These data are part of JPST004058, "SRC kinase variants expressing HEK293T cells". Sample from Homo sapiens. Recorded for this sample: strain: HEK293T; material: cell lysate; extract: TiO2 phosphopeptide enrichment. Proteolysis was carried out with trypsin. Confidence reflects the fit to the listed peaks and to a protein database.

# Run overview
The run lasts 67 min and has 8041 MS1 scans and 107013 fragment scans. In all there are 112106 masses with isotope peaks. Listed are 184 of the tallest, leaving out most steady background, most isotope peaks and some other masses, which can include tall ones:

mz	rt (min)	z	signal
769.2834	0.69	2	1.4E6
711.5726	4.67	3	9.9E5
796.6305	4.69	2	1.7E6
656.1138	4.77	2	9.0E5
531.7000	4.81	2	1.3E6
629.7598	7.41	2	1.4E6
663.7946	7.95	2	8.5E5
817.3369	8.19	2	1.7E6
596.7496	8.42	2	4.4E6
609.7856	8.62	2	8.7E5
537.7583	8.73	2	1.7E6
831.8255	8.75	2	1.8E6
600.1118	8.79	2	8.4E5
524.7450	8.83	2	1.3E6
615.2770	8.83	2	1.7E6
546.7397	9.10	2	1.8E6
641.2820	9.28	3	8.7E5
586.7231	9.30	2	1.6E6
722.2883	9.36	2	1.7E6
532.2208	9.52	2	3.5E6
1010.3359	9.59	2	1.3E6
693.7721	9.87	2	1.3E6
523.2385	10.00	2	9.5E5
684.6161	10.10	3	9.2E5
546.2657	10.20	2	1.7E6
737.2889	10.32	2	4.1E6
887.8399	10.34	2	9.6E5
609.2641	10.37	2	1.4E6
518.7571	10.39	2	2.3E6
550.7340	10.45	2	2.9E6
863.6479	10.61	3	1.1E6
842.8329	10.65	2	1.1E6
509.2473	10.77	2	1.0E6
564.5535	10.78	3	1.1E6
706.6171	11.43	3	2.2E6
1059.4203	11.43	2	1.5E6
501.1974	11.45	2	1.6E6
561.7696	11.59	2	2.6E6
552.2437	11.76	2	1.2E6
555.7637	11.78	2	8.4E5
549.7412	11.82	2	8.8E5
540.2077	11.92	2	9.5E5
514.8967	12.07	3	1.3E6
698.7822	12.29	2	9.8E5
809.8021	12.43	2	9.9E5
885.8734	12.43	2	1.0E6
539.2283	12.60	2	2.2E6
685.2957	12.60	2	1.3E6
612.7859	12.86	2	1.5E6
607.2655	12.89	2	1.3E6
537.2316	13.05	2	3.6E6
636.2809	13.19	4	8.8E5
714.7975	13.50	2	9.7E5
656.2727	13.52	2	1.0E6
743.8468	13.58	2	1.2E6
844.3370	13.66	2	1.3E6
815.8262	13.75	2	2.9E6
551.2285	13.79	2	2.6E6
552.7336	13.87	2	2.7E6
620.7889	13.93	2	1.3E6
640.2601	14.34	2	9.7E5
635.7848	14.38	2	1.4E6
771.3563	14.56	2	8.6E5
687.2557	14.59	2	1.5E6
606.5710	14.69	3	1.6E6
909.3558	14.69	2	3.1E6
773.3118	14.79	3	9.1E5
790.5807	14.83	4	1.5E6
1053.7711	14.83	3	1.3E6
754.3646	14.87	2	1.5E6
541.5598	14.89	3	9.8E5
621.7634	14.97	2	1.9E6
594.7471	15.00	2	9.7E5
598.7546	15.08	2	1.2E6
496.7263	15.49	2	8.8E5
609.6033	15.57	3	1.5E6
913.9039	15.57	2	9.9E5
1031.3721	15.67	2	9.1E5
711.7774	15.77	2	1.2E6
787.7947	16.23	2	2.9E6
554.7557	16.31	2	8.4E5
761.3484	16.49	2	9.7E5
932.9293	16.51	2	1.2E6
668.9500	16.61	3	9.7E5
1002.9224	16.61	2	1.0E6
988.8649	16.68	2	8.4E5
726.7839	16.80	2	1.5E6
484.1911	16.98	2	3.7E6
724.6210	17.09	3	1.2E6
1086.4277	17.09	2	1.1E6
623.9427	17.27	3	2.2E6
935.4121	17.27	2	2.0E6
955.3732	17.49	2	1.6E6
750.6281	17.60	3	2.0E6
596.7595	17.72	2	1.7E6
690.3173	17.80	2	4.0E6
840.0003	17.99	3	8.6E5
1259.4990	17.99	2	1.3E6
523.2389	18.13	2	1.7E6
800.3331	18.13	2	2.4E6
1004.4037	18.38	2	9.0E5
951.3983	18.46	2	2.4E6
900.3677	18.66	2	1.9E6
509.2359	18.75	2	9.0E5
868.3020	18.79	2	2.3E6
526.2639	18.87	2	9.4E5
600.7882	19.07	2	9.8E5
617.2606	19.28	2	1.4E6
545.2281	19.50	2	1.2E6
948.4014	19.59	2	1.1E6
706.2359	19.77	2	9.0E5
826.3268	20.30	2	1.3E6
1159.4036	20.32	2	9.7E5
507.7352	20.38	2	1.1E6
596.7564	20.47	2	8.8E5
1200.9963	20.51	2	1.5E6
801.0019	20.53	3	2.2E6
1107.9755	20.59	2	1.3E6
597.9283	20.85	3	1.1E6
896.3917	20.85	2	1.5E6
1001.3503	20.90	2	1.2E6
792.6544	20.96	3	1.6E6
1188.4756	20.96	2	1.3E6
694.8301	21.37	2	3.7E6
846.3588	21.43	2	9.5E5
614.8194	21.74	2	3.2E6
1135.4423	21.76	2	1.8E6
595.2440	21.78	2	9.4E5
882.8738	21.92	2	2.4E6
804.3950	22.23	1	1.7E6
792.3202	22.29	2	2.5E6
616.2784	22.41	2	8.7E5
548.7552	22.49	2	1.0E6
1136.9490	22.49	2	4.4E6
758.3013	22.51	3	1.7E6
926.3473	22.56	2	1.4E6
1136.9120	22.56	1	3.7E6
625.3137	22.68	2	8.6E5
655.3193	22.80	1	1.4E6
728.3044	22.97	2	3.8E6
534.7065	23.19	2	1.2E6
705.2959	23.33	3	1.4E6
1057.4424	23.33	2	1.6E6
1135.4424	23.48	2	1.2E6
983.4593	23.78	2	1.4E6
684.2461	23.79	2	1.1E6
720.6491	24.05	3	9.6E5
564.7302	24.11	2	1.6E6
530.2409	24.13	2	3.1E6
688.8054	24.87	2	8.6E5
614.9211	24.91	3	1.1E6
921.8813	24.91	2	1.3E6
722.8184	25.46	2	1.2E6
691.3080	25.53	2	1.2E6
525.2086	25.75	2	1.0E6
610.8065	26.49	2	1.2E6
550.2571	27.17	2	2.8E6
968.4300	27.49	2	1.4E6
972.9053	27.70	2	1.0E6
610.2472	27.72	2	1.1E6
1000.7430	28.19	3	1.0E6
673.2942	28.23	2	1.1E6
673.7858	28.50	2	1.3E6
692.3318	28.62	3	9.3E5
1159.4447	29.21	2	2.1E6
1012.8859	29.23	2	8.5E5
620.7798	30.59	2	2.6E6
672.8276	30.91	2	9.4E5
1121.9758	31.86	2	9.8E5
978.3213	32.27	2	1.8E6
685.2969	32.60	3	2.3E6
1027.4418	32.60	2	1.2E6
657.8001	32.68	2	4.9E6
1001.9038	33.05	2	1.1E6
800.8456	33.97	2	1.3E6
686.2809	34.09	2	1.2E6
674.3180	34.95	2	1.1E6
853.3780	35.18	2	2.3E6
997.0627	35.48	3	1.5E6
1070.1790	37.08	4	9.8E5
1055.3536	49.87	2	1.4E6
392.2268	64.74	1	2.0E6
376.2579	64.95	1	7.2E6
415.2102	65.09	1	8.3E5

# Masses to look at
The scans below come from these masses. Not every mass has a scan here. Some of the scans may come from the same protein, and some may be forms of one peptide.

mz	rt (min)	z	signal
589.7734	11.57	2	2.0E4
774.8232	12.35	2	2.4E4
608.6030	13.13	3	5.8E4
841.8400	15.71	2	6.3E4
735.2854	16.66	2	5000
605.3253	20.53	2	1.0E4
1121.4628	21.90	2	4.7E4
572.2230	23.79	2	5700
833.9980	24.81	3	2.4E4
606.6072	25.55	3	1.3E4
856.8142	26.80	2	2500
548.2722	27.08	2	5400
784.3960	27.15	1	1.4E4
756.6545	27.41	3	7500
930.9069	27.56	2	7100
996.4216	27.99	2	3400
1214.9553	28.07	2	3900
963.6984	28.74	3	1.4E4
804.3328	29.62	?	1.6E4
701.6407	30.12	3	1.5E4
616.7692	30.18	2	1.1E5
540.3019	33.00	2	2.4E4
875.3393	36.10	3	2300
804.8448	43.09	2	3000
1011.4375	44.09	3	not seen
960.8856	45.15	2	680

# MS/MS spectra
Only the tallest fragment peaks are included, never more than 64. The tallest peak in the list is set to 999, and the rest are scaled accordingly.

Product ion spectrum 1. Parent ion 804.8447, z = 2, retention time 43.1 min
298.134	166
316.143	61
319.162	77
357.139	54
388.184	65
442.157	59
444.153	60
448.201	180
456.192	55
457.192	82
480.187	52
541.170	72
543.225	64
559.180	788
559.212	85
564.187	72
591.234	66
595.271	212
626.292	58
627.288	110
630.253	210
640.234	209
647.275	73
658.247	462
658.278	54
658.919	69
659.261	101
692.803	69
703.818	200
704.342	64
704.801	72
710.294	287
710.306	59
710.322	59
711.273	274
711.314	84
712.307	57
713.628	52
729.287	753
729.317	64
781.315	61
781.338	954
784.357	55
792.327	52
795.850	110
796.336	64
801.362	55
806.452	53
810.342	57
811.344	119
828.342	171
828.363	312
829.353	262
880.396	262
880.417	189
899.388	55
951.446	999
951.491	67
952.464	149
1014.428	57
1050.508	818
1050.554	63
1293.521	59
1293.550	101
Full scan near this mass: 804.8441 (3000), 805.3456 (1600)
Ion assignments: 319.162 [y3 +GDK]; 448.201 [y4 +E]; 595.271 [y5 +F]; 710.294 [y6 +D]; 781.338 [y7 +A]; 880.396 [y8 +V]; 951.446 [y9 +A]; 1050.508 [y10 +V]; 1293.550 [y11 +Y[Phospho]]; 647.275 [y11^2]; 703.818 [y12^2 +L]; 559.180 [b4]; 658.247 [b5 +V]; 729.287 [b6 +A]; 828.363 [b7 +V]; 899.388 [b8 +A]; 1014.428 [b9 +D]; 298.134 [b3-H2O]; 541.170 [b4-H2O]; 640.234 [b5-H2O]; 711.273 [b6-H2O]; 810.342 [b7-H2O]; 630.253 [a5]; 795.850 [precursor-H2O^2]; 796.336 [precursor-NH3^2]; 444.153 [internal SLY[Phospho]]; 456.192 [internal LY[Phospho]V]; 543.225 [internal SLY[Phospho]V]
Candidates, best first: {"DSLY[Phospho]VAVADFEGDK": "confident"}
From: SH3 and PX domain-containing protein 2B (SH3PXD2B, A1X283)

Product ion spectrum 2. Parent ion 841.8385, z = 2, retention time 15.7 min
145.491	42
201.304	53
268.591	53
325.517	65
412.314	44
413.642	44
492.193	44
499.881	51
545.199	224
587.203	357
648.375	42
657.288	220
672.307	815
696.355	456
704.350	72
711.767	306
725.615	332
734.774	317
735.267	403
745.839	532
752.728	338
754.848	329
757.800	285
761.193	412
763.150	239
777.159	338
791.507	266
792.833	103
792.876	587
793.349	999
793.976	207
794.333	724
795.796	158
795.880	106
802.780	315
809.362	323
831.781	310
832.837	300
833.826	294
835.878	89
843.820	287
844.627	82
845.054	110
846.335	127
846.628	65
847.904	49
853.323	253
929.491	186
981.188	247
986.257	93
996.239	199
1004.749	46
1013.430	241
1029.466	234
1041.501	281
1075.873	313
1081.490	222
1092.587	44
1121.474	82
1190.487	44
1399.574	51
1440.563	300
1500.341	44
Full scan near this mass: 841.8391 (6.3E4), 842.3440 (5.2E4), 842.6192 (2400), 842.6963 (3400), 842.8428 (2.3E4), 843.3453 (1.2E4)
Ion assignments: no assignments
Candidates, best first: unidentified

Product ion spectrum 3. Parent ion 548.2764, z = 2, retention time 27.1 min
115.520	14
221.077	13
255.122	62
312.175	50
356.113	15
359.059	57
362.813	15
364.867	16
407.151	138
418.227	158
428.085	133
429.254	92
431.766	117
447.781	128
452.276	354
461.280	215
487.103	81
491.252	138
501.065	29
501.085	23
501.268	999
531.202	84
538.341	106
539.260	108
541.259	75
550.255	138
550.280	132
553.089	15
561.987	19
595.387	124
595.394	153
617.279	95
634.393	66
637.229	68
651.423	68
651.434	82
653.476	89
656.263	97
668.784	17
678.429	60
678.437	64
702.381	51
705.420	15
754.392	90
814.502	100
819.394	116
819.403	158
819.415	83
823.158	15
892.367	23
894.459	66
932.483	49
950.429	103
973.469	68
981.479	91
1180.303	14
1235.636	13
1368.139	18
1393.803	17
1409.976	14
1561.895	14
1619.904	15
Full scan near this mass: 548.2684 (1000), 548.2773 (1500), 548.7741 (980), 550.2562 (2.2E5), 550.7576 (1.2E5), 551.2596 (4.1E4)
Ion assignments: 312.175 [y2 +HR]; 538.341 [y4 +IL]; 651.434 [y5 +L]; 894.459 [y6 +Y[Phospho]]; 981.479 [y7 +S]; 491.252 [y7^2]; 634.393 [y5-NH3]; 428.085 [b3-NH3]; 539.260 [precursor-H2O^2]
Candidates, best first: {"NSY[Phospho]LILHR": "probable"}
From: Zinc finger protein with KRAB and SCAN domains 1 (ZKSCAN1, P17029)

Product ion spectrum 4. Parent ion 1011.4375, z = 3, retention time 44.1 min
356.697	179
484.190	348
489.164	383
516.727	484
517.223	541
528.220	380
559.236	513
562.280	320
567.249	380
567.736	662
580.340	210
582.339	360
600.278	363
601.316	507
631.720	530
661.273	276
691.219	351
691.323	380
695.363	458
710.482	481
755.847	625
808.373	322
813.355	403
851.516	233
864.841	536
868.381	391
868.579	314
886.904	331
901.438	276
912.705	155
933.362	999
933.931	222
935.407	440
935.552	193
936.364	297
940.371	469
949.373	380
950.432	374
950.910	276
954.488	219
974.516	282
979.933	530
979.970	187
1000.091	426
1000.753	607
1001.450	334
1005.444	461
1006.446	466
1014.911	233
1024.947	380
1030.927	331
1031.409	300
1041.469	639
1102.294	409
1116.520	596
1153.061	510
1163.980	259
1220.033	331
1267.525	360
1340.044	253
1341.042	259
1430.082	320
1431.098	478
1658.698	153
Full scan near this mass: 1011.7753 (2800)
Ion assignments: 562.280 [y4]; 933.362 [y6 +Y[Phospho]Q]; 516.727 [y7^2 +V]; 567.249 [y8^2 +T]; 949.373 [y15^2]; 1030.927 [y16^2 +Y]; 940.371 [y15-H2O^2]; 580.340 [b5-NH3]; 695.363 [b6-NH3]; 954.488 [b8-H2O]; 1005.444 [precursor-H2O^3]
Candidates, best first: {"QLIIEDPYYGNDSDFETVY[Phospho]QQC[Carbamidomethyl]VR": "probable"}
From: Low molecular weight phosphotyrosine protein phosphatase (ACP1, P24666)

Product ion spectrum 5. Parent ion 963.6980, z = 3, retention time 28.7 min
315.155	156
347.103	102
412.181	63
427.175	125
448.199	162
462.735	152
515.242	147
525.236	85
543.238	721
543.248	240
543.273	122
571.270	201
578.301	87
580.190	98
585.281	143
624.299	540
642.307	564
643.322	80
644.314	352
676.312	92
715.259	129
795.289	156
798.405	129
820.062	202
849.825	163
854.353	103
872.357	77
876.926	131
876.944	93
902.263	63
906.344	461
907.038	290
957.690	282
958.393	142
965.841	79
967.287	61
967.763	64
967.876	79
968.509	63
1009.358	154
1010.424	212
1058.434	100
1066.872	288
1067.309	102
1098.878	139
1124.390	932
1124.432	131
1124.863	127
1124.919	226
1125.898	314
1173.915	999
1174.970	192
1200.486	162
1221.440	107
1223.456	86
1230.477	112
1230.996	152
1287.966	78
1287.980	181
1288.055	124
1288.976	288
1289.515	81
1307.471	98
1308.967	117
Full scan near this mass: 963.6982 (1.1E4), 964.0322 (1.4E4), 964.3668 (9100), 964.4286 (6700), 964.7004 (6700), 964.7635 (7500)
Ion assignments: no assignments
Candidates, best first: no confident match

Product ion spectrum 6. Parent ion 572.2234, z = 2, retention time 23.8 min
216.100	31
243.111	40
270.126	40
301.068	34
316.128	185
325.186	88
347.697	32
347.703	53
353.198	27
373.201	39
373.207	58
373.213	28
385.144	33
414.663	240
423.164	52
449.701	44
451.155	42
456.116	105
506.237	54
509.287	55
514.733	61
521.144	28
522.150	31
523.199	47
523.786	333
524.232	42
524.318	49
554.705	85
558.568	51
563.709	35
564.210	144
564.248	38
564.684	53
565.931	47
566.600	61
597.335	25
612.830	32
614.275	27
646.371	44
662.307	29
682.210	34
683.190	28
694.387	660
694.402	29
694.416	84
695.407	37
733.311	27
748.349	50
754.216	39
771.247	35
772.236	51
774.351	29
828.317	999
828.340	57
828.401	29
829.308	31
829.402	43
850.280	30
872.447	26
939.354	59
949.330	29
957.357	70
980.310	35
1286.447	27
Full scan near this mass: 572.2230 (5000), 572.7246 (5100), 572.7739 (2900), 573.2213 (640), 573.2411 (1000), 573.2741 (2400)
Ion assignments: 373.207 [y3 +PEK]; 828.317 [y6 +PY[Phospho]D]; 414.663 [y6^2]; 957.357 [y7 +E]; 316.128 [b2 +WE]; 771.247 [b5 +PY[Phospho]D]; 939.354 [y7-H2O]; 850.280 [b6-H2O]; 563.709 [precursor-NH3^2]; 456.116 [internal PY[Phospho]D]; 682.210 [internal PY[Phospho]DPE]
Candidates, best first: {"WEPY[Phospho]DPEK": "probable"}
From: Protein FAM50A (FAM50A, Q14320)

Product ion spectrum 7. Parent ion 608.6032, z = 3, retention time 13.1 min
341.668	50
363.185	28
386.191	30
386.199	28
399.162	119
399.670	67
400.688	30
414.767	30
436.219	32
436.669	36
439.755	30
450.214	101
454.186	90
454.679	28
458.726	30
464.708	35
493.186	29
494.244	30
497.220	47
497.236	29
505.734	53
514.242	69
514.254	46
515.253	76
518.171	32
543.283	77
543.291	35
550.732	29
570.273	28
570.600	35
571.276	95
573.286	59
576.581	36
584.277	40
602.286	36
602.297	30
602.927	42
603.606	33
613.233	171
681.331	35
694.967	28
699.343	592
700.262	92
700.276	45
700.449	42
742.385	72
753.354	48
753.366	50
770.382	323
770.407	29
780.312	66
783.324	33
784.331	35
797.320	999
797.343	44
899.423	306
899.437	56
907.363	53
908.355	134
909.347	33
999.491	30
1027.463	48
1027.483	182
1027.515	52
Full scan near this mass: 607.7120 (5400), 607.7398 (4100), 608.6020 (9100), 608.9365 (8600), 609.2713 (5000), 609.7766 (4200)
Ion assignments: 613.233 [y5]; 700.262 [y6 +S]; 797.320 [y7 +P]; 399.162 [y7^2]; 571.276 [b5]; 699.343 [b6 +Q]; 770.382 [b7 +A]; 899.423 [b8 +E]; 450.214 [b8^2]; 1027.483 [b9 +Q]; 514.242 [b9^2]; 515.253 [y5-H3PO4]; 602.286 [y6-H3PO4]; 907.363 [y8-H2O]; 908.355 [y8-NH3]; 454.186 [y8-H2O^2]; 454.679 [y8-NH3^2]; 681.331 [b6-H2O]; 753.354 [b7-NH3]; 505.734 [b9-NH3^2]; 543.291 [a5]; 742.385 [a7]; 999.491 [a9]; 602.927 [precursor-NH3^3]
Candidates, best first: {"ADREVQAEQPSSSS[Phospho]PR": "likely", "ADREVQAEQPSSS[Phospho]SPR": "unlikely", "ADREVQAEQPSS[Phospho]SSPR": "unlikely"}
Same sequence; the site is what is uncertain.
From: RNA-binding motif protein, X-linked 2 (RBMX2, Q9Y388)

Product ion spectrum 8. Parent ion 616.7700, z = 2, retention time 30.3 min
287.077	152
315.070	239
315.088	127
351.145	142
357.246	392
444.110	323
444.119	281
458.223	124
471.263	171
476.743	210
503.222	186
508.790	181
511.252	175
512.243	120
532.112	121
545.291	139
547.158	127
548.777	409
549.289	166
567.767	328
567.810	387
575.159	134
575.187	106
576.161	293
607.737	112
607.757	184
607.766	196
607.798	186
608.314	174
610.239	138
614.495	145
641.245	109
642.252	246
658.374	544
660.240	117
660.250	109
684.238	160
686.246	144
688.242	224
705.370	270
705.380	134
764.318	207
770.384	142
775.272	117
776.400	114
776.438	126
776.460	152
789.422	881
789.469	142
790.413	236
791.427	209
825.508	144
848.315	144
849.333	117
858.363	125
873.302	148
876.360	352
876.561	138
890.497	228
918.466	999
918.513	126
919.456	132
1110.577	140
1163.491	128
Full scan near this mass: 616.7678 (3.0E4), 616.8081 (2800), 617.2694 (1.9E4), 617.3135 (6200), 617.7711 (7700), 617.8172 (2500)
Ion assignments: 545.291 [y5]; 658.374 [y6 +L]; 789.422 [y7 +M]; 918.466 [y8 +E]; 315.070 [b2 +AY[Phospho]]; 444.119 [b3 +E]; 575.159 [b4 +M]; 688.242 [b5 +L]; 775.272 [b6 +S]; 287.077 [a2]; 660.250 [a5]; 607.766 [precursor-H2O^2]
Candidates, best first: {"AY[Phospho]EMLSDPVK": "confident"}
From: DnaJ homolog subfamily C member 2 (DNAJC2, Q99543)

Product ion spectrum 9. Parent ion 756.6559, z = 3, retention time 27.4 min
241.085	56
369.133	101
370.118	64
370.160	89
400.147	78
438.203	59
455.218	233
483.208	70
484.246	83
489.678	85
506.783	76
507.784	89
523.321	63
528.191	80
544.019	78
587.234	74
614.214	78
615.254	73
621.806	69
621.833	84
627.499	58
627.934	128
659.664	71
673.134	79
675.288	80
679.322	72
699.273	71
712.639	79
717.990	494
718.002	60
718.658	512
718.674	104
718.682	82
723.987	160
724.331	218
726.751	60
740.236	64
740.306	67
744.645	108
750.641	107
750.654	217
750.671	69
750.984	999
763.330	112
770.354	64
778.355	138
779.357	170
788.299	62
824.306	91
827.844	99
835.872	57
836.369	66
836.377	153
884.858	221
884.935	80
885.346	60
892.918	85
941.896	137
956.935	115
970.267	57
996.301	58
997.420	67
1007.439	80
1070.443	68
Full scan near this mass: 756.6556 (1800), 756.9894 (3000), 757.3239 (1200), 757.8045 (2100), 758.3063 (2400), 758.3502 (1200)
Ion assignments: 506.783 [y9^2]; 621.806 [y11^2 +DD]; 679.322 [y12^2 +D]; 884.858 [y15^2 +DES[Phospho]]; 627.934 [y16^3 +I]; 1070.443 [y18^2 +EE]; 615.254 [b5]; 523.321 [y5-H2O]; 778.355 [y14-H3PO4^2]; 835.872 [y15-H3PO4^2]; 956.935 [y17-H3PO4^2]; 997.420 [y17-NH3^2]; 241.085 [b2-NH3]; 369.133 [b3-H2O]; 370.118 [b3-NH3]; 483.208 [b4-NH3]; 723.987 [precursor-H3PO4^3]; 750.654 [precursor-H2O^3]; 750.984 [precursor-NH3^3]; 836.369 [y15-H3PO4^2 13C]
Candidates, best first: {"QEEIDES[Phospho]DDDLDDKPSPIK": "probable"}
From: Arf-GAP with SH3 domain, ANK repeat and PH domain-containing protein 1 (ASAP1, Q9ULH1)

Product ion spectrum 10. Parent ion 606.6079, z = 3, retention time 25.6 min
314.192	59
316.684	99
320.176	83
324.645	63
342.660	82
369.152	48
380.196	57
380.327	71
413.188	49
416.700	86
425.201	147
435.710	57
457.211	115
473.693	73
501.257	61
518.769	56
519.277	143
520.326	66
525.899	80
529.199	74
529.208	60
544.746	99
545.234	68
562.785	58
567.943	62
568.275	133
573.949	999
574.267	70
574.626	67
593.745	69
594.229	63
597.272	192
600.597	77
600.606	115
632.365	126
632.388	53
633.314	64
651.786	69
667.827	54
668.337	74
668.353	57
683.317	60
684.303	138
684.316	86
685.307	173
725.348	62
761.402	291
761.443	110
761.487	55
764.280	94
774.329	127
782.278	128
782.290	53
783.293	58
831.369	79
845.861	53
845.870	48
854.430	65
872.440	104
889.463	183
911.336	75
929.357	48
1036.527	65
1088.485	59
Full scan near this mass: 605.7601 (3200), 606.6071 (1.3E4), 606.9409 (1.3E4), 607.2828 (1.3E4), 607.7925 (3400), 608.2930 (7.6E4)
Ion assignments: 519.277 [y4]; 632.365 [y5 +L]; 316.684 [y5^2]; 761.402 [y6 +E]; 889.463 [y7 +Q]; 1036.527 [y8 +F]; 518.769 [y8^2]; 774.329 [y13^2]; 457.211 [b4]; 782.278 [b7 +S[Phospho]AS]; 929.357 [b8 +F]; 529.208 [b9^2 +Q]; 501.257 [y4-H2O]; 872.440 [y7-NH3]; 667.827 [y12-H3PO4^2]; 725.348 [y13-H3PO4^2]; 369.152 [b3-NH3]; 597.272 [b6-H3PO4]; 684.303 [b7-H3PO4]; 764.280 [b7-H2O]; 342.660 [b7-H3PO4^2]; 831.369 [b8-H3PO4]; 911.336 [b8-H2O]; 1088.485 [b10-H3PO4]; 544.746 [b10-H3PO4^2]; 573.949 [precursor-H3PO4^3]; 600.606 [precursor-H2O^3]
Candidates, best first: {"NRN[Deamidated]AS[Phospho]ASFQELEDKK": "possible", "N[Deamidated]RNAS[Phospho]ASFQELEDKK": "unlikely"}
From: DnaJ homolog subfamily C member 2 (DNAJC2, Q99543)

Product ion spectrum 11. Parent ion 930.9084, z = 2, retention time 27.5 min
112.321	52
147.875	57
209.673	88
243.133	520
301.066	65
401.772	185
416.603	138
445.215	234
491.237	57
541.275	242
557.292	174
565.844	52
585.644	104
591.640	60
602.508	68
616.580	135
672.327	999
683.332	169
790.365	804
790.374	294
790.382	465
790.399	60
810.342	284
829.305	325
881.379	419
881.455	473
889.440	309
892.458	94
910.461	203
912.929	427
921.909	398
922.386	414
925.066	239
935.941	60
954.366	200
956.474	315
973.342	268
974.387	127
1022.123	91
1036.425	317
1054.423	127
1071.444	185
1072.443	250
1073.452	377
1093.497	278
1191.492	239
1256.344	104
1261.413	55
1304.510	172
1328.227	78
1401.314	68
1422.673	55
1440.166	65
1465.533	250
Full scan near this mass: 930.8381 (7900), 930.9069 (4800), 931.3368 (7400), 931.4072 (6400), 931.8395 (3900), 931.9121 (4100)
Ion assignments: 790.365 [y7]; 889.440 [y8 +V]; 445.215 [y8^2]; 1304.510 [y11 +DGY[Phospho]]; 243.133 [b2 +LE]; 557.292 [b5 +SNL]; 672.327 [b6 +D]; 1071.444 [b9 +GY[Phospho]V]; 954.366 [b8-H2O]; 1054.423 [b9-NH3]; 921.909 [precursor-H2O^2]; 922.386 [precursor-NH3^2]
Candidates, best first: {"LESNLDGY[Phospho]VPTSDSQR": "probable"}
From: Activity-regulated cytoskeleton-associated protein (ARC, Q7LC44)

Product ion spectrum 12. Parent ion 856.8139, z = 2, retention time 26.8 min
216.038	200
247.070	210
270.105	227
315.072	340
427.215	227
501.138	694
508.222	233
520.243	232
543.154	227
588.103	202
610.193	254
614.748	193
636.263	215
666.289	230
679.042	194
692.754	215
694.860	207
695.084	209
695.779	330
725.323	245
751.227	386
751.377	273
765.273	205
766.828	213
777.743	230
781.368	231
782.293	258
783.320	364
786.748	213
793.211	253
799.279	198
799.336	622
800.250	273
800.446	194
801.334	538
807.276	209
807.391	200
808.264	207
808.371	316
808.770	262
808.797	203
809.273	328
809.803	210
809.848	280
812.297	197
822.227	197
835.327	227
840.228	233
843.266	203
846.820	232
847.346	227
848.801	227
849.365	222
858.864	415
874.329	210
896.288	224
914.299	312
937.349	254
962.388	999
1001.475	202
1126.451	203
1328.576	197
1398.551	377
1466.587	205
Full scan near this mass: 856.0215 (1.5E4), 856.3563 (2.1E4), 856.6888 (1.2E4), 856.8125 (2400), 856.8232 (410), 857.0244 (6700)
Ion assignments: 636.263 [y6]; 799.336 [y7 +Y]; 962.388 [y8 +Y]; 1398.551 [y12]; 315.072 [b2 +AY[Phospho]]; 501.138 [b4 +AD]; 751.227 [b6 +SY]; 914.299 [b7 +Y]; 782.293 [y7-NH3]; 812.297 [y13-H2O^2]; 896.288 [b7-H2O]
Candidates, best first: {"AY[Phospho]ADSYYYEDGGMK": "possible"}
From: Coiled-coil domain-containing protein 50 (CCDC50, Q8IVM0), if the peptide is right

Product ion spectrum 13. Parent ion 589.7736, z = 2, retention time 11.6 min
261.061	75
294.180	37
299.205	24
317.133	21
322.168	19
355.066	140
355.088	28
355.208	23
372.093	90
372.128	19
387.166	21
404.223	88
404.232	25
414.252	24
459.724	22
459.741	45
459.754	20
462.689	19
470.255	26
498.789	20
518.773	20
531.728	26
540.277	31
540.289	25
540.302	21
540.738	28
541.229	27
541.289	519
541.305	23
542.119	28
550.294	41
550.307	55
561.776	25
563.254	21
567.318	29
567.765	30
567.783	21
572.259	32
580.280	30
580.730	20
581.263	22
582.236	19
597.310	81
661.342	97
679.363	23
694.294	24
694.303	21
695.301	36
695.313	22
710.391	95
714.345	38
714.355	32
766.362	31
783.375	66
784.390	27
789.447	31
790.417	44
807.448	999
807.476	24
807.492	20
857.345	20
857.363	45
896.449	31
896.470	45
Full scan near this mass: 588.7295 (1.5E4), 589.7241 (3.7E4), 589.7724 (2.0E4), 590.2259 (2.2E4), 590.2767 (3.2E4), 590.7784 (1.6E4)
Ion assignments: 355.208 [y3 +HAK]; 597.310 [y5 +QN]; 710.391 [y6 +L]; 807.448 [y7 +P]; 404.223 [y7^2]; 372.093 [b2 +Y[Phospho]Q]; 582.236 [b4 +PL]; 580.280 [y5-NH3]; 790.417 [y7-NH3]; 459.741 [y8-NH3^2]; 355.066 [b2-NH3]; 581.263 [precursor-NH3^2]; 661.342 [internal PLQNHA]
Candidates, best first: {"Y[Phospho]QPLQNHAK": "confident"}
From: LINE-1 retrotransposable element ORF1 protein (L1RE1, Q9UN81)

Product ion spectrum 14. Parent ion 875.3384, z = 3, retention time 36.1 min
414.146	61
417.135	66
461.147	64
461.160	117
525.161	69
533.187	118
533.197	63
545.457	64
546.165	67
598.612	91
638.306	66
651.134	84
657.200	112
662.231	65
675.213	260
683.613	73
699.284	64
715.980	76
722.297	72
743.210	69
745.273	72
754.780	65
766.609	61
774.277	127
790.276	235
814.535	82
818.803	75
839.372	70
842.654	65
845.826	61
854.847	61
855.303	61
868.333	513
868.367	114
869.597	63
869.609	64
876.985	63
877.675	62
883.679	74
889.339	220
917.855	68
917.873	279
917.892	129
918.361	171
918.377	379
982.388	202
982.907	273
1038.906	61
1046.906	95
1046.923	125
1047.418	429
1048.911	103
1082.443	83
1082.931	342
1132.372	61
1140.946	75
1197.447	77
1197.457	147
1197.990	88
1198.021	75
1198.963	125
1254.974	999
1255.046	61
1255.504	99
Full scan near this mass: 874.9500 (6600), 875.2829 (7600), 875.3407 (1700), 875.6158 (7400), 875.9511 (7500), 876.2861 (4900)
Ion assignments: 461.147 [y4]; 790.276 [y7 +EEA]; 889.339 [y8 +V]; 818.803 [b13^2]; 868.333 [b14^2 +V]; 917.873 [b15^2 +V]; 982.388 [b16^2 +E]; 1046.906 [b17^2 +E]; 1082.443 [b18^2 +A]; 1197.457 [b20^2 +DD]; 1254.974 [b21^2 +D]; 1132.372 [b9-H2O]; 745.273 [b12-H2O^2]; 918.377 [b15^2 13C]
Candidates, best first: {"HNS[Phospho]MEDARELDEEVVEEADDDP": "probable"}
From: Intraflagellar transport protein 140 homolog (IFT140, Q96RY7)

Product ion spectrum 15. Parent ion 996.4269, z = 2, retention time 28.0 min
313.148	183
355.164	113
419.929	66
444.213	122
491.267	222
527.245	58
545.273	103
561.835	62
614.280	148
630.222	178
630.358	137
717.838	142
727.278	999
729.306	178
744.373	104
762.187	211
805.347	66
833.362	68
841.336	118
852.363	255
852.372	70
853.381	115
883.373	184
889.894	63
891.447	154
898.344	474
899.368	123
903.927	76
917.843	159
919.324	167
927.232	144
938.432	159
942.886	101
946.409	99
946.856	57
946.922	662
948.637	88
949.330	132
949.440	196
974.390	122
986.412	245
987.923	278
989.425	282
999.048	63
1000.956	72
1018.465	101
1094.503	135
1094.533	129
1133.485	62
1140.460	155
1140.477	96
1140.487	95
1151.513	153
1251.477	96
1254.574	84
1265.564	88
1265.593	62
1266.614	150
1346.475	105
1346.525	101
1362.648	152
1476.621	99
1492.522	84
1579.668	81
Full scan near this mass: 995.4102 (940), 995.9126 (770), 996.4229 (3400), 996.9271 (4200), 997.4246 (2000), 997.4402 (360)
Ion assignments: 630.222 [y4]; 727.278 [y5 +P]; 841.336 [y6 +N]; 898.344 [y7 +G]; 1140.477 [y9 +EI]; 444.213 [b5]; 852.372 [b9]; 1094.503 [b11 +EI]; 1151.513 [b12 +G]; 1265.564 [b13 +N]; 355.164 [b4-H2O]; 527.245 [b6-H2O]; 614.280 [b7-H2O]; 987.923 [precursor-NH3^2]
Candidates, best first: {"VDSAATSGYEIGNPPDY[Phospho]R": "probable"}
From: Low molecular weight phosphotyrosine protein phosphatase (ACP1, P24666)

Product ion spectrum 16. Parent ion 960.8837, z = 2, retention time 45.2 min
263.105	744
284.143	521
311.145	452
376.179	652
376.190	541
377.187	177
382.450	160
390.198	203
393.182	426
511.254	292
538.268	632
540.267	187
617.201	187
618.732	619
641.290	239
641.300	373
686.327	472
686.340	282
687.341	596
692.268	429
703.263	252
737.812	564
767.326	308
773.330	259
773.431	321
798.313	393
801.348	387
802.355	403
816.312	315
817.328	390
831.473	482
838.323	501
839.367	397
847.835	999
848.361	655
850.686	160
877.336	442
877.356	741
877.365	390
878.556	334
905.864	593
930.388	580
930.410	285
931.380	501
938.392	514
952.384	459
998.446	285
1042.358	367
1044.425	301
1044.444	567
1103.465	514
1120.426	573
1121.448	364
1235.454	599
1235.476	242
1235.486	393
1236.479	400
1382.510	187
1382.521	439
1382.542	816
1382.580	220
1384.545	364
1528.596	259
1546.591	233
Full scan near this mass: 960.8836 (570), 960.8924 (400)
Ion assignments: 390.198 [y3 +ENK]; 877.356 [y6 +PY[Phospho]F]; 1120.426 [y8 +EN]; 1235.454 [y9 +D]; 1382.521 [y10 +F]; 376.190 [b3 +IDF]; 686.327 [b5 +YF]; 801.348 [b6 +D]; 930.388 [b7 +E]; 1044.425 [b8 +N]; 1528.596 [y11-NH3]; 838.323 [y12-NH3^2]; 952.384 [precursor-NH3^2]; 617.201 [internal PY[Phospho]FE]
Candidates, best first: {"IDFYFDENPY[Phospho]FENK": "probable"}
From: Protein SET (SET, Q01105) (or a close relative)

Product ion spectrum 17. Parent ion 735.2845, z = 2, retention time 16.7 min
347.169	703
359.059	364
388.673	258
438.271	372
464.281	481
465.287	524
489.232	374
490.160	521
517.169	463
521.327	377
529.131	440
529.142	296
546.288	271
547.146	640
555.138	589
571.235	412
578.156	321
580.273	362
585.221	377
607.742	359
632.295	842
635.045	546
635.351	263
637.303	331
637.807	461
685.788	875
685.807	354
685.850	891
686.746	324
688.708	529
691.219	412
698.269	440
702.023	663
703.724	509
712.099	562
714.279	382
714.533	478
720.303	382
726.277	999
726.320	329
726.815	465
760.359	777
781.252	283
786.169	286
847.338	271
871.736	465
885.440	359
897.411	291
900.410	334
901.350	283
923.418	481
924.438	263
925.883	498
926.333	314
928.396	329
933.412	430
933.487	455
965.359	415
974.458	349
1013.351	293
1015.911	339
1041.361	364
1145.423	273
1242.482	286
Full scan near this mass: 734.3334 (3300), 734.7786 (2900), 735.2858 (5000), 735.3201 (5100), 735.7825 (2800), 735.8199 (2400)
Ion assignments: 347.169 [y3 +GDR]; 632.295 [y6 +SPT]; 760.359 [y7 +Q]; 923.418 [y8 +Y]; 547.146 [b4]; 529.131 [b4-H2O]; 726.277 [precursor-H2O^2]
Candidates, best first: {"SDTY[Phospho]YQSPTGDR": "likely", "S[Phospho]DTYYQSPTGDR": "unlikely"}
Same sequence; the site is what is uncertain.
From: Methyl-CpG-binding domain protein 1 (MBD1, Q9UIS9)

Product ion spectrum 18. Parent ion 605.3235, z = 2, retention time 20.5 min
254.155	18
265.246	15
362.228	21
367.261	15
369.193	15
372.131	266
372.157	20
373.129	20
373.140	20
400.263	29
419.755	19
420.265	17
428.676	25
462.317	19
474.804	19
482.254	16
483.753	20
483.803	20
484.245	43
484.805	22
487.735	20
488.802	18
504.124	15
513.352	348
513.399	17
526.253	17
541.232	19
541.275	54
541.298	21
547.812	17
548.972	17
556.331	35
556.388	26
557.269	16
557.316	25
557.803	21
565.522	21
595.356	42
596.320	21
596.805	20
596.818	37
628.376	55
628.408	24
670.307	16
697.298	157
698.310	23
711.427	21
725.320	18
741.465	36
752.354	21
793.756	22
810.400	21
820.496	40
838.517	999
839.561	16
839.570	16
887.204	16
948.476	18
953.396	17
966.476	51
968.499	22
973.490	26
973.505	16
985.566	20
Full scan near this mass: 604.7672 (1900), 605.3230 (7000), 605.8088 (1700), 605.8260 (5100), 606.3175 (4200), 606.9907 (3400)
Ion assignments: 400.263 [y3 +RPK]; 513.352 [y4 +L]; 628.376 [y5 +D]; 741.465 [y6 +L]; 838.517 [y7 +P]; 419.755 [y7^2]; 483.803 [y8^2 +K]; 372.131 [b2 +Y[Phospho]K]; 697.298 [b5 +PLD]; 966.476 [b7 +LR]; 483.753 [b7^2]; 362.228 [y6-H2O^2]; 820.496 [y7-H2O]; 474.804 [y8-H2O^2]; 948.476 [b7-H2O]; 556.331 [precursor-H3PO4^2]; 596.320 [precursor-H2O^2]; 596.805 [precursor-NH3^2]; 595.356 [internal PLDLR]
Candidates, best first: {"Y[Phospho]KPLDLRPK": "confident"}
From: Large ribosomal subunit protein uL29 (RPL35, P42766)

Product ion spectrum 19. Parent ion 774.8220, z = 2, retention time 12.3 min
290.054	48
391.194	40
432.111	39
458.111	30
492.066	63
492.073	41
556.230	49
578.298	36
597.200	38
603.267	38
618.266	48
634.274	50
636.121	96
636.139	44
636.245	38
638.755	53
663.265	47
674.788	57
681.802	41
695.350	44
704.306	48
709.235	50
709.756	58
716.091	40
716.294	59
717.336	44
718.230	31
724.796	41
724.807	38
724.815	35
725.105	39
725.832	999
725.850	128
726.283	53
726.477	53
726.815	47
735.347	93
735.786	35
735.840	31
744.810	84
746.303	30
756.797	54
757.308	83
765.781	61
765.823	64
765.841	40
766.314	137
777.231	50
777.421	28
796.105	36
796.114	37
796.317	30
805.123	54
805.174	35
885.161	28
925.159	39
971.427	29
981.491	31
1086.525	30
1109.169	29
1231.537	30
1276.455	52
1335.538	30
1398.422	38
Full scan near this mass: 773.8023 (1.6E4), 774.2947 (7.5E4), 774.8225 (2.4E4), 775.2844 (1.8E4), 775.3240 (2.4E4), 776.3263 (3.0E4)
Ion assignments: no assignments
Candidates, best first: unidentified

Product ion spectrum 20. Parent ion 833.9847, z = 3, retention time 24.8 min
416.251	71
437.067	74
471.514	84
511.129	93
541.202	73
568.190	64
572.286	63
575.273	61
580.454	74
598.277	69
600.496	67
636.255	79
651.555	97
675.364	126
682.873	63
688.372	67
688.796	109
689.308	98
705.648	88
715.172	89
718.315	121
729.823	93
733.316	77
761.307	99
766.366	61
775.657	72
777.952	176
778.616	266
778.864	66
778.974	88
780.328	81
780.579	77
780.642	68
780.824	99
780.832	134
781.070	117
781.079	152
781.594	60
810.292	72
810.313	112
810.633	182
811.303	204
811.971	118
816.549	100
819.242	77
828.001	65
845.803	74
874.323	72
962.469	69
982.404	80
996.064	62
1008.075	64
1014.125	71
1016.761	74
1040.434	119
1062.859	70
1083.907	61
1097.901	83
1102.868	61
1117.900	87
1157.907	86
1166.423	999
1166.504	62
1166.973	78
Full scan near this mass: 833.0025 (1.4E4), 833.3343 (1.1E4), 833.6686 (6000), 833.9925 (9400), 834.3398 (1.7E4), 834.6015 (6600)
Ion assignments: 874.323 [y12^2]; 1117.900 [y17^2]; 1166.423 [y18^2 +P]; 777.952 [y18^3]; 982.404 [y7-NH3]; 1157.907 [y18-NH3^2]
Candidates, best first: {"APPGDEEGFDY[Phospho]NEEERYDC[Carbamidomethyl]K": "possible", "APPGDEEGFDYNEEERY[Phospho]DC[Carbamidomethyl]K": "unlikely"}
Same sequence; the site is what is uncertain.
From: E3 ubiquitin-protein ligase Hakai (CBLL1, Q75N03), if the peptide is right

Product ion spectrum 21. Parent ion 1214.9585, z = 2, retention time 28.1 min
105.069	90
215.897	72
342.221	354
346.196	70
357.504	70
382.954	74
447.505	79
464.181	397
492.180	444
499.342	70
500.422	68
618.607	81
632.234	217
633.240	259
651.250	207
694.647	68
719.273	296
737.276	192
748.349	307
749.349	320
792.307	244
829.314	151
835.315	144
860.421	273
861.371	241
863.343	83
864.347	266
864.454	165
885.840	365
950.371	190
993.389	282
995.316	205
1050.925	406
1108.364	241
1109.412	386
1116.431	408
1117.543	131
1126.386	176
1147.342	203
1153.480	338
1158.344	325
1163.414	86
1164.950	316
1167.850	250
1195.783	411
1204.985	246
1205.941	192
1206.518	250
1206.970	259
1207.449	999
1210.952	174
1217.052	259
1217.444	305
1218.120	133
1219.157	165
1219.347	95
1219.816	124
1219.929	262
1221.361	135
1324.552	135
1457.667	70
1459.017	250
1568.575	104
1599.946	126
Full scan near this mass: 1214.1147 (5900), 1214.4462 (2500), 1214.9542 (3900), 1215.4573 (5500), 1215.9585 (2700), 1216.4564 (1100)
Ion assignments: 863.343 [y7]; 950.371 [y8 +S]; 492.180 [b5]; 737.276 [b8 +SAS]; 1108.364 [b11 +AGY[Phospho]]; 632.234 [b7-H2O]; 464.181 [a5]; 1205.941 [precursor-H2O^2]
Candidates, best first: {"ASSDMSASAGY[Phospho]EEISDPDMEEK": "possible"}
From: SH3 and PX domain-containing protein 2B (SH3PXD2B, A1X283), if the peptide is right

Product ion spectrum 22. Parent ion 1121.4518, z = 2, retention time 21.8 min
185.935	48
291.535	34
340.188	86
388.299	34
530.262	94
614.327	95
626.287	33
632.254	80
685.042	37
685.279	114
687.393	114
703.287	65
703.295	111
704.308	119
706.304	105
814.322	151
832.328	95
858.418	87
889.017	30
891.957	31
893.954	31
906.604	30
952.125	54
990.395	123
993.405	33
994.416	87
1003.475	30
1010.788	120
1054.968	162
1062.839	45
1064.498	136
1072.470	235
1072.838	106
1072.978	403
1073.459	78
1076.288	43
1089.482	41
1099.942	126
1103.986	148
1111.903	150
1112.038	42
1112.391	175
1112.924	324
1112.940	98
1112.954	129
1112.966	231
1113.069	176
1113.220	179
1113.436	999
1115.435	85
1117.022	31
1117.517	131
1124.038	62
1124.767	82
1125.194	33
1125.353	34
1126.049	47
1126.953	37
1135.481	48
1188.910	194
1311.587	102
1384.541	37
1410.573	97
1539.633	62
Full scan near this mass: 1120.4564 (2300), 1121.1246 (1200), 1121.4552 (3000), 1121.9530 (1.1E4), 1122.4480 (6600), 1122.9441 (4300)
Ion assignments: 614.327 [y5]; 1410.573 [y12]; 1539.633 [y13 +E]; 632.254 [b6]; 703.287 [b7 +A]; 832.328 [b8 +E]; 990.395 [b10 +TG]; 1089.482 [b11 +V]; 685.279 [b7-H2O]; 814.322 [b8-H2O]; 1072.470 [precursor-H3PO4^2]; 1112.954 [precursor-NH3^2]; 1072.978 [precursor-H3PO4^2 13C]
Candidates, best first: {"EQSSEAAETGVS[Phospho]ENEENPVR": "likely", "EQSSEAAET[Phospho]GVSENEENPVR": "unlikely"}
Same sequence; the site is what is uncertain.
From: Sister chromatid cohesion protein PDS5 homolog A (PDS5A, Q29RF7)

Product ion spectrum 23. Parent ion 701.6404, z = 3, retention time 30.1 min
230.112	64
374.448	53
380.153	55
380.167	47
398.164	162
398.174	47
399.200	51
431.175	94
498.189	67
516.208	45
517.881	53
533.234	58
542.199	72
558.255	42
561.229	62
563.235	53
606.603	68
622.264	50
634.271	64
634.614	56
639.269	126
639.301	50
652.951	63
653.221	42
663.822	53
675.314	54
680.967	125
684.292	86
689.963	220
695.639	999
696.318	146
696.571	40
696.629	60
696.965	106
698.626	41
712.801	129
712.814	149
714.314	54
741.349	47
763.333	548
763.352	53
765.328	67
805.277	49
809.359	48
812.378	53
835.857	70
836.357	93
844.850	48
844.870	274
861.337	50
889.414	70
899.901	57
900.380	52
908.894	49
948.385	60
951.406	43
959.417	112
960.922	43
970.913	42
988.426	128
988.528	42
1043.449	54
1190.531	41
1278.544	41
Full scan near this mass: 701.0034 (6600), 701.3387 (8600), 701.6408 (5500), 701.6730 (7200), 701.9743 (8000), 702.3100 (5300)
Ion assignments: 861.337 [y6]; 431.175 [y6^2]; 1190.531 [y9 +SIE]; 639.269 [y10^2 +S]; 712.814 [y11^2 +F]; 763.333 [y12^2 +T]; 844.870 [y13^2 +Y]; 908.894 [y14^2 +Q]; 959.417 [y15^2 +T]; 835.857 [y13-H2O^2]; 836.357 [y13-NH3^2]; 899.901 [y14-H2O^2]; 900.380 [y14-NH3^2]; 398.164 [b4-NH3]; 561.229 [b5-NH3]; 809.359 [b7-NH3]; 695.639 [precursor-H2O^3]; 230.112 [internal TQ]
Candidates, best first: {"QGTQYTFSSIEREEY[Phospho]GK": "confident"}
From: FACT complex subunit SSRP1 (SSRP1, Q08945)

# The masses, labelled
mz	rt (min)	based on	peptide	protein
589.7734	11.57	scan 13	Y[Phospho]QPLQNHAK	L1RE1
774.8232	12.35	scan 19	unknown	-
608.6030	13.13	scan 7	ADREVQAEQPSSSS[Phospho]PR (site uncertain)	RBMX2
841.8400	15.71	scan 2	unknown	-
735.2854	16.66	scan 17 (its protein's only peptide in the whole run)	SDTY[Phospho]YQSPTGDR (site uncertain)	MBD1 (rests on one peptide)
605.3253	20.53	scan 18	Y[Phospho]KPLDLRPK	RPL35
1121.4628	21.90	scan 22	EQSSEAAETGVS[Phospho]ENEENPVR (site uncertain)	PDS5A
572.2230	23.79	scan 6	WEPY[Phospho]DPEK	FAM50A
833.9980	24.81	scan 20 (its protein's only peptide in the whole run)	APPGDEEGFDY[Phospho]NEEERYDC[Carbamidomethyl]K (only a guess)	CBLL1, if the peptide is right (rests on one peptide)
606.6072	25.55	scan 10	NRN[Deamidated]AS[Phospho]ASFQELEDKK (uncertain)	DNAJC2
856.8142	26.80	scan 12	AY[Phospho]ADSYYYEDGGMK (only a guess)	CCDC50, if the peptide is right
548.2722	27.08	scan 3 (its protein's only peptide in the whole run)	NSY[Phospho]LILHR	ZKSCAN1 (rests on one peptide)
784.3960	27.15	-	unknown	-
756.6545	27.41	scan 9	QEEIDES[Phospho]DDDLDDKPSPIK	ASAP1
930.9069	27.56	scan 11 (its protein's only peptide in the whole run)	LESNLDGY[Phospho]VPTSDSQR	ARC (rests on one peptide)
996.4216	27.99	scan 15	VDSAATSGYEIGNPPDY[Phospho]R	ACP1
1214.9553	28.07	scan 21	ASSDMSASAGY[Phospho]EEISDPDMEEK (uncertain)	SH3PXD2B, if the peptide is right
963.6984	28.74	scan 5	unknown	-
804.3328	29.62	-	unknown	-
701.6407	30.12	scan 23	QGTQYTFSSIEREEY[Phospho]GK	SSRP1
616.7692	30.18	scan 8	AY[Phospho]EMLSDPVK	DNAJC2
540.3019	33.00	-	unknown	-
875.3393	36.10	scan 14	HNS[Phospho]MEDARELDEEVVEEADDDP	IFT140
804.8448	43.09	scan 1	DSLY[Phospho]VAVADFEGDK	SH3PXD2B
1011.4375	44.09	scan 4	QLIIEDPYYGNDSDFETVY[Phospho]QQC[Carbamidomethyl]VR	ACP1
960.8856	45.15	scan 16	IDFYFDENPY[Phospho]FENK	SET (or a close relative)

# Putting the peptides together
- Scans 4 and 15: 2 peptides of Low molecular weight phosphotyrosine protein phosphatase (ACP1, P24666). These scans cover residues 42-59 and 125-148 of its 158 residues.
- Scans 8 and 10: 2 peptides of DnaJ homolog subfamily C member 2 (DNAJC2, Q99543). These scans cover residues 43-57 and 144-153 of its 621 residues.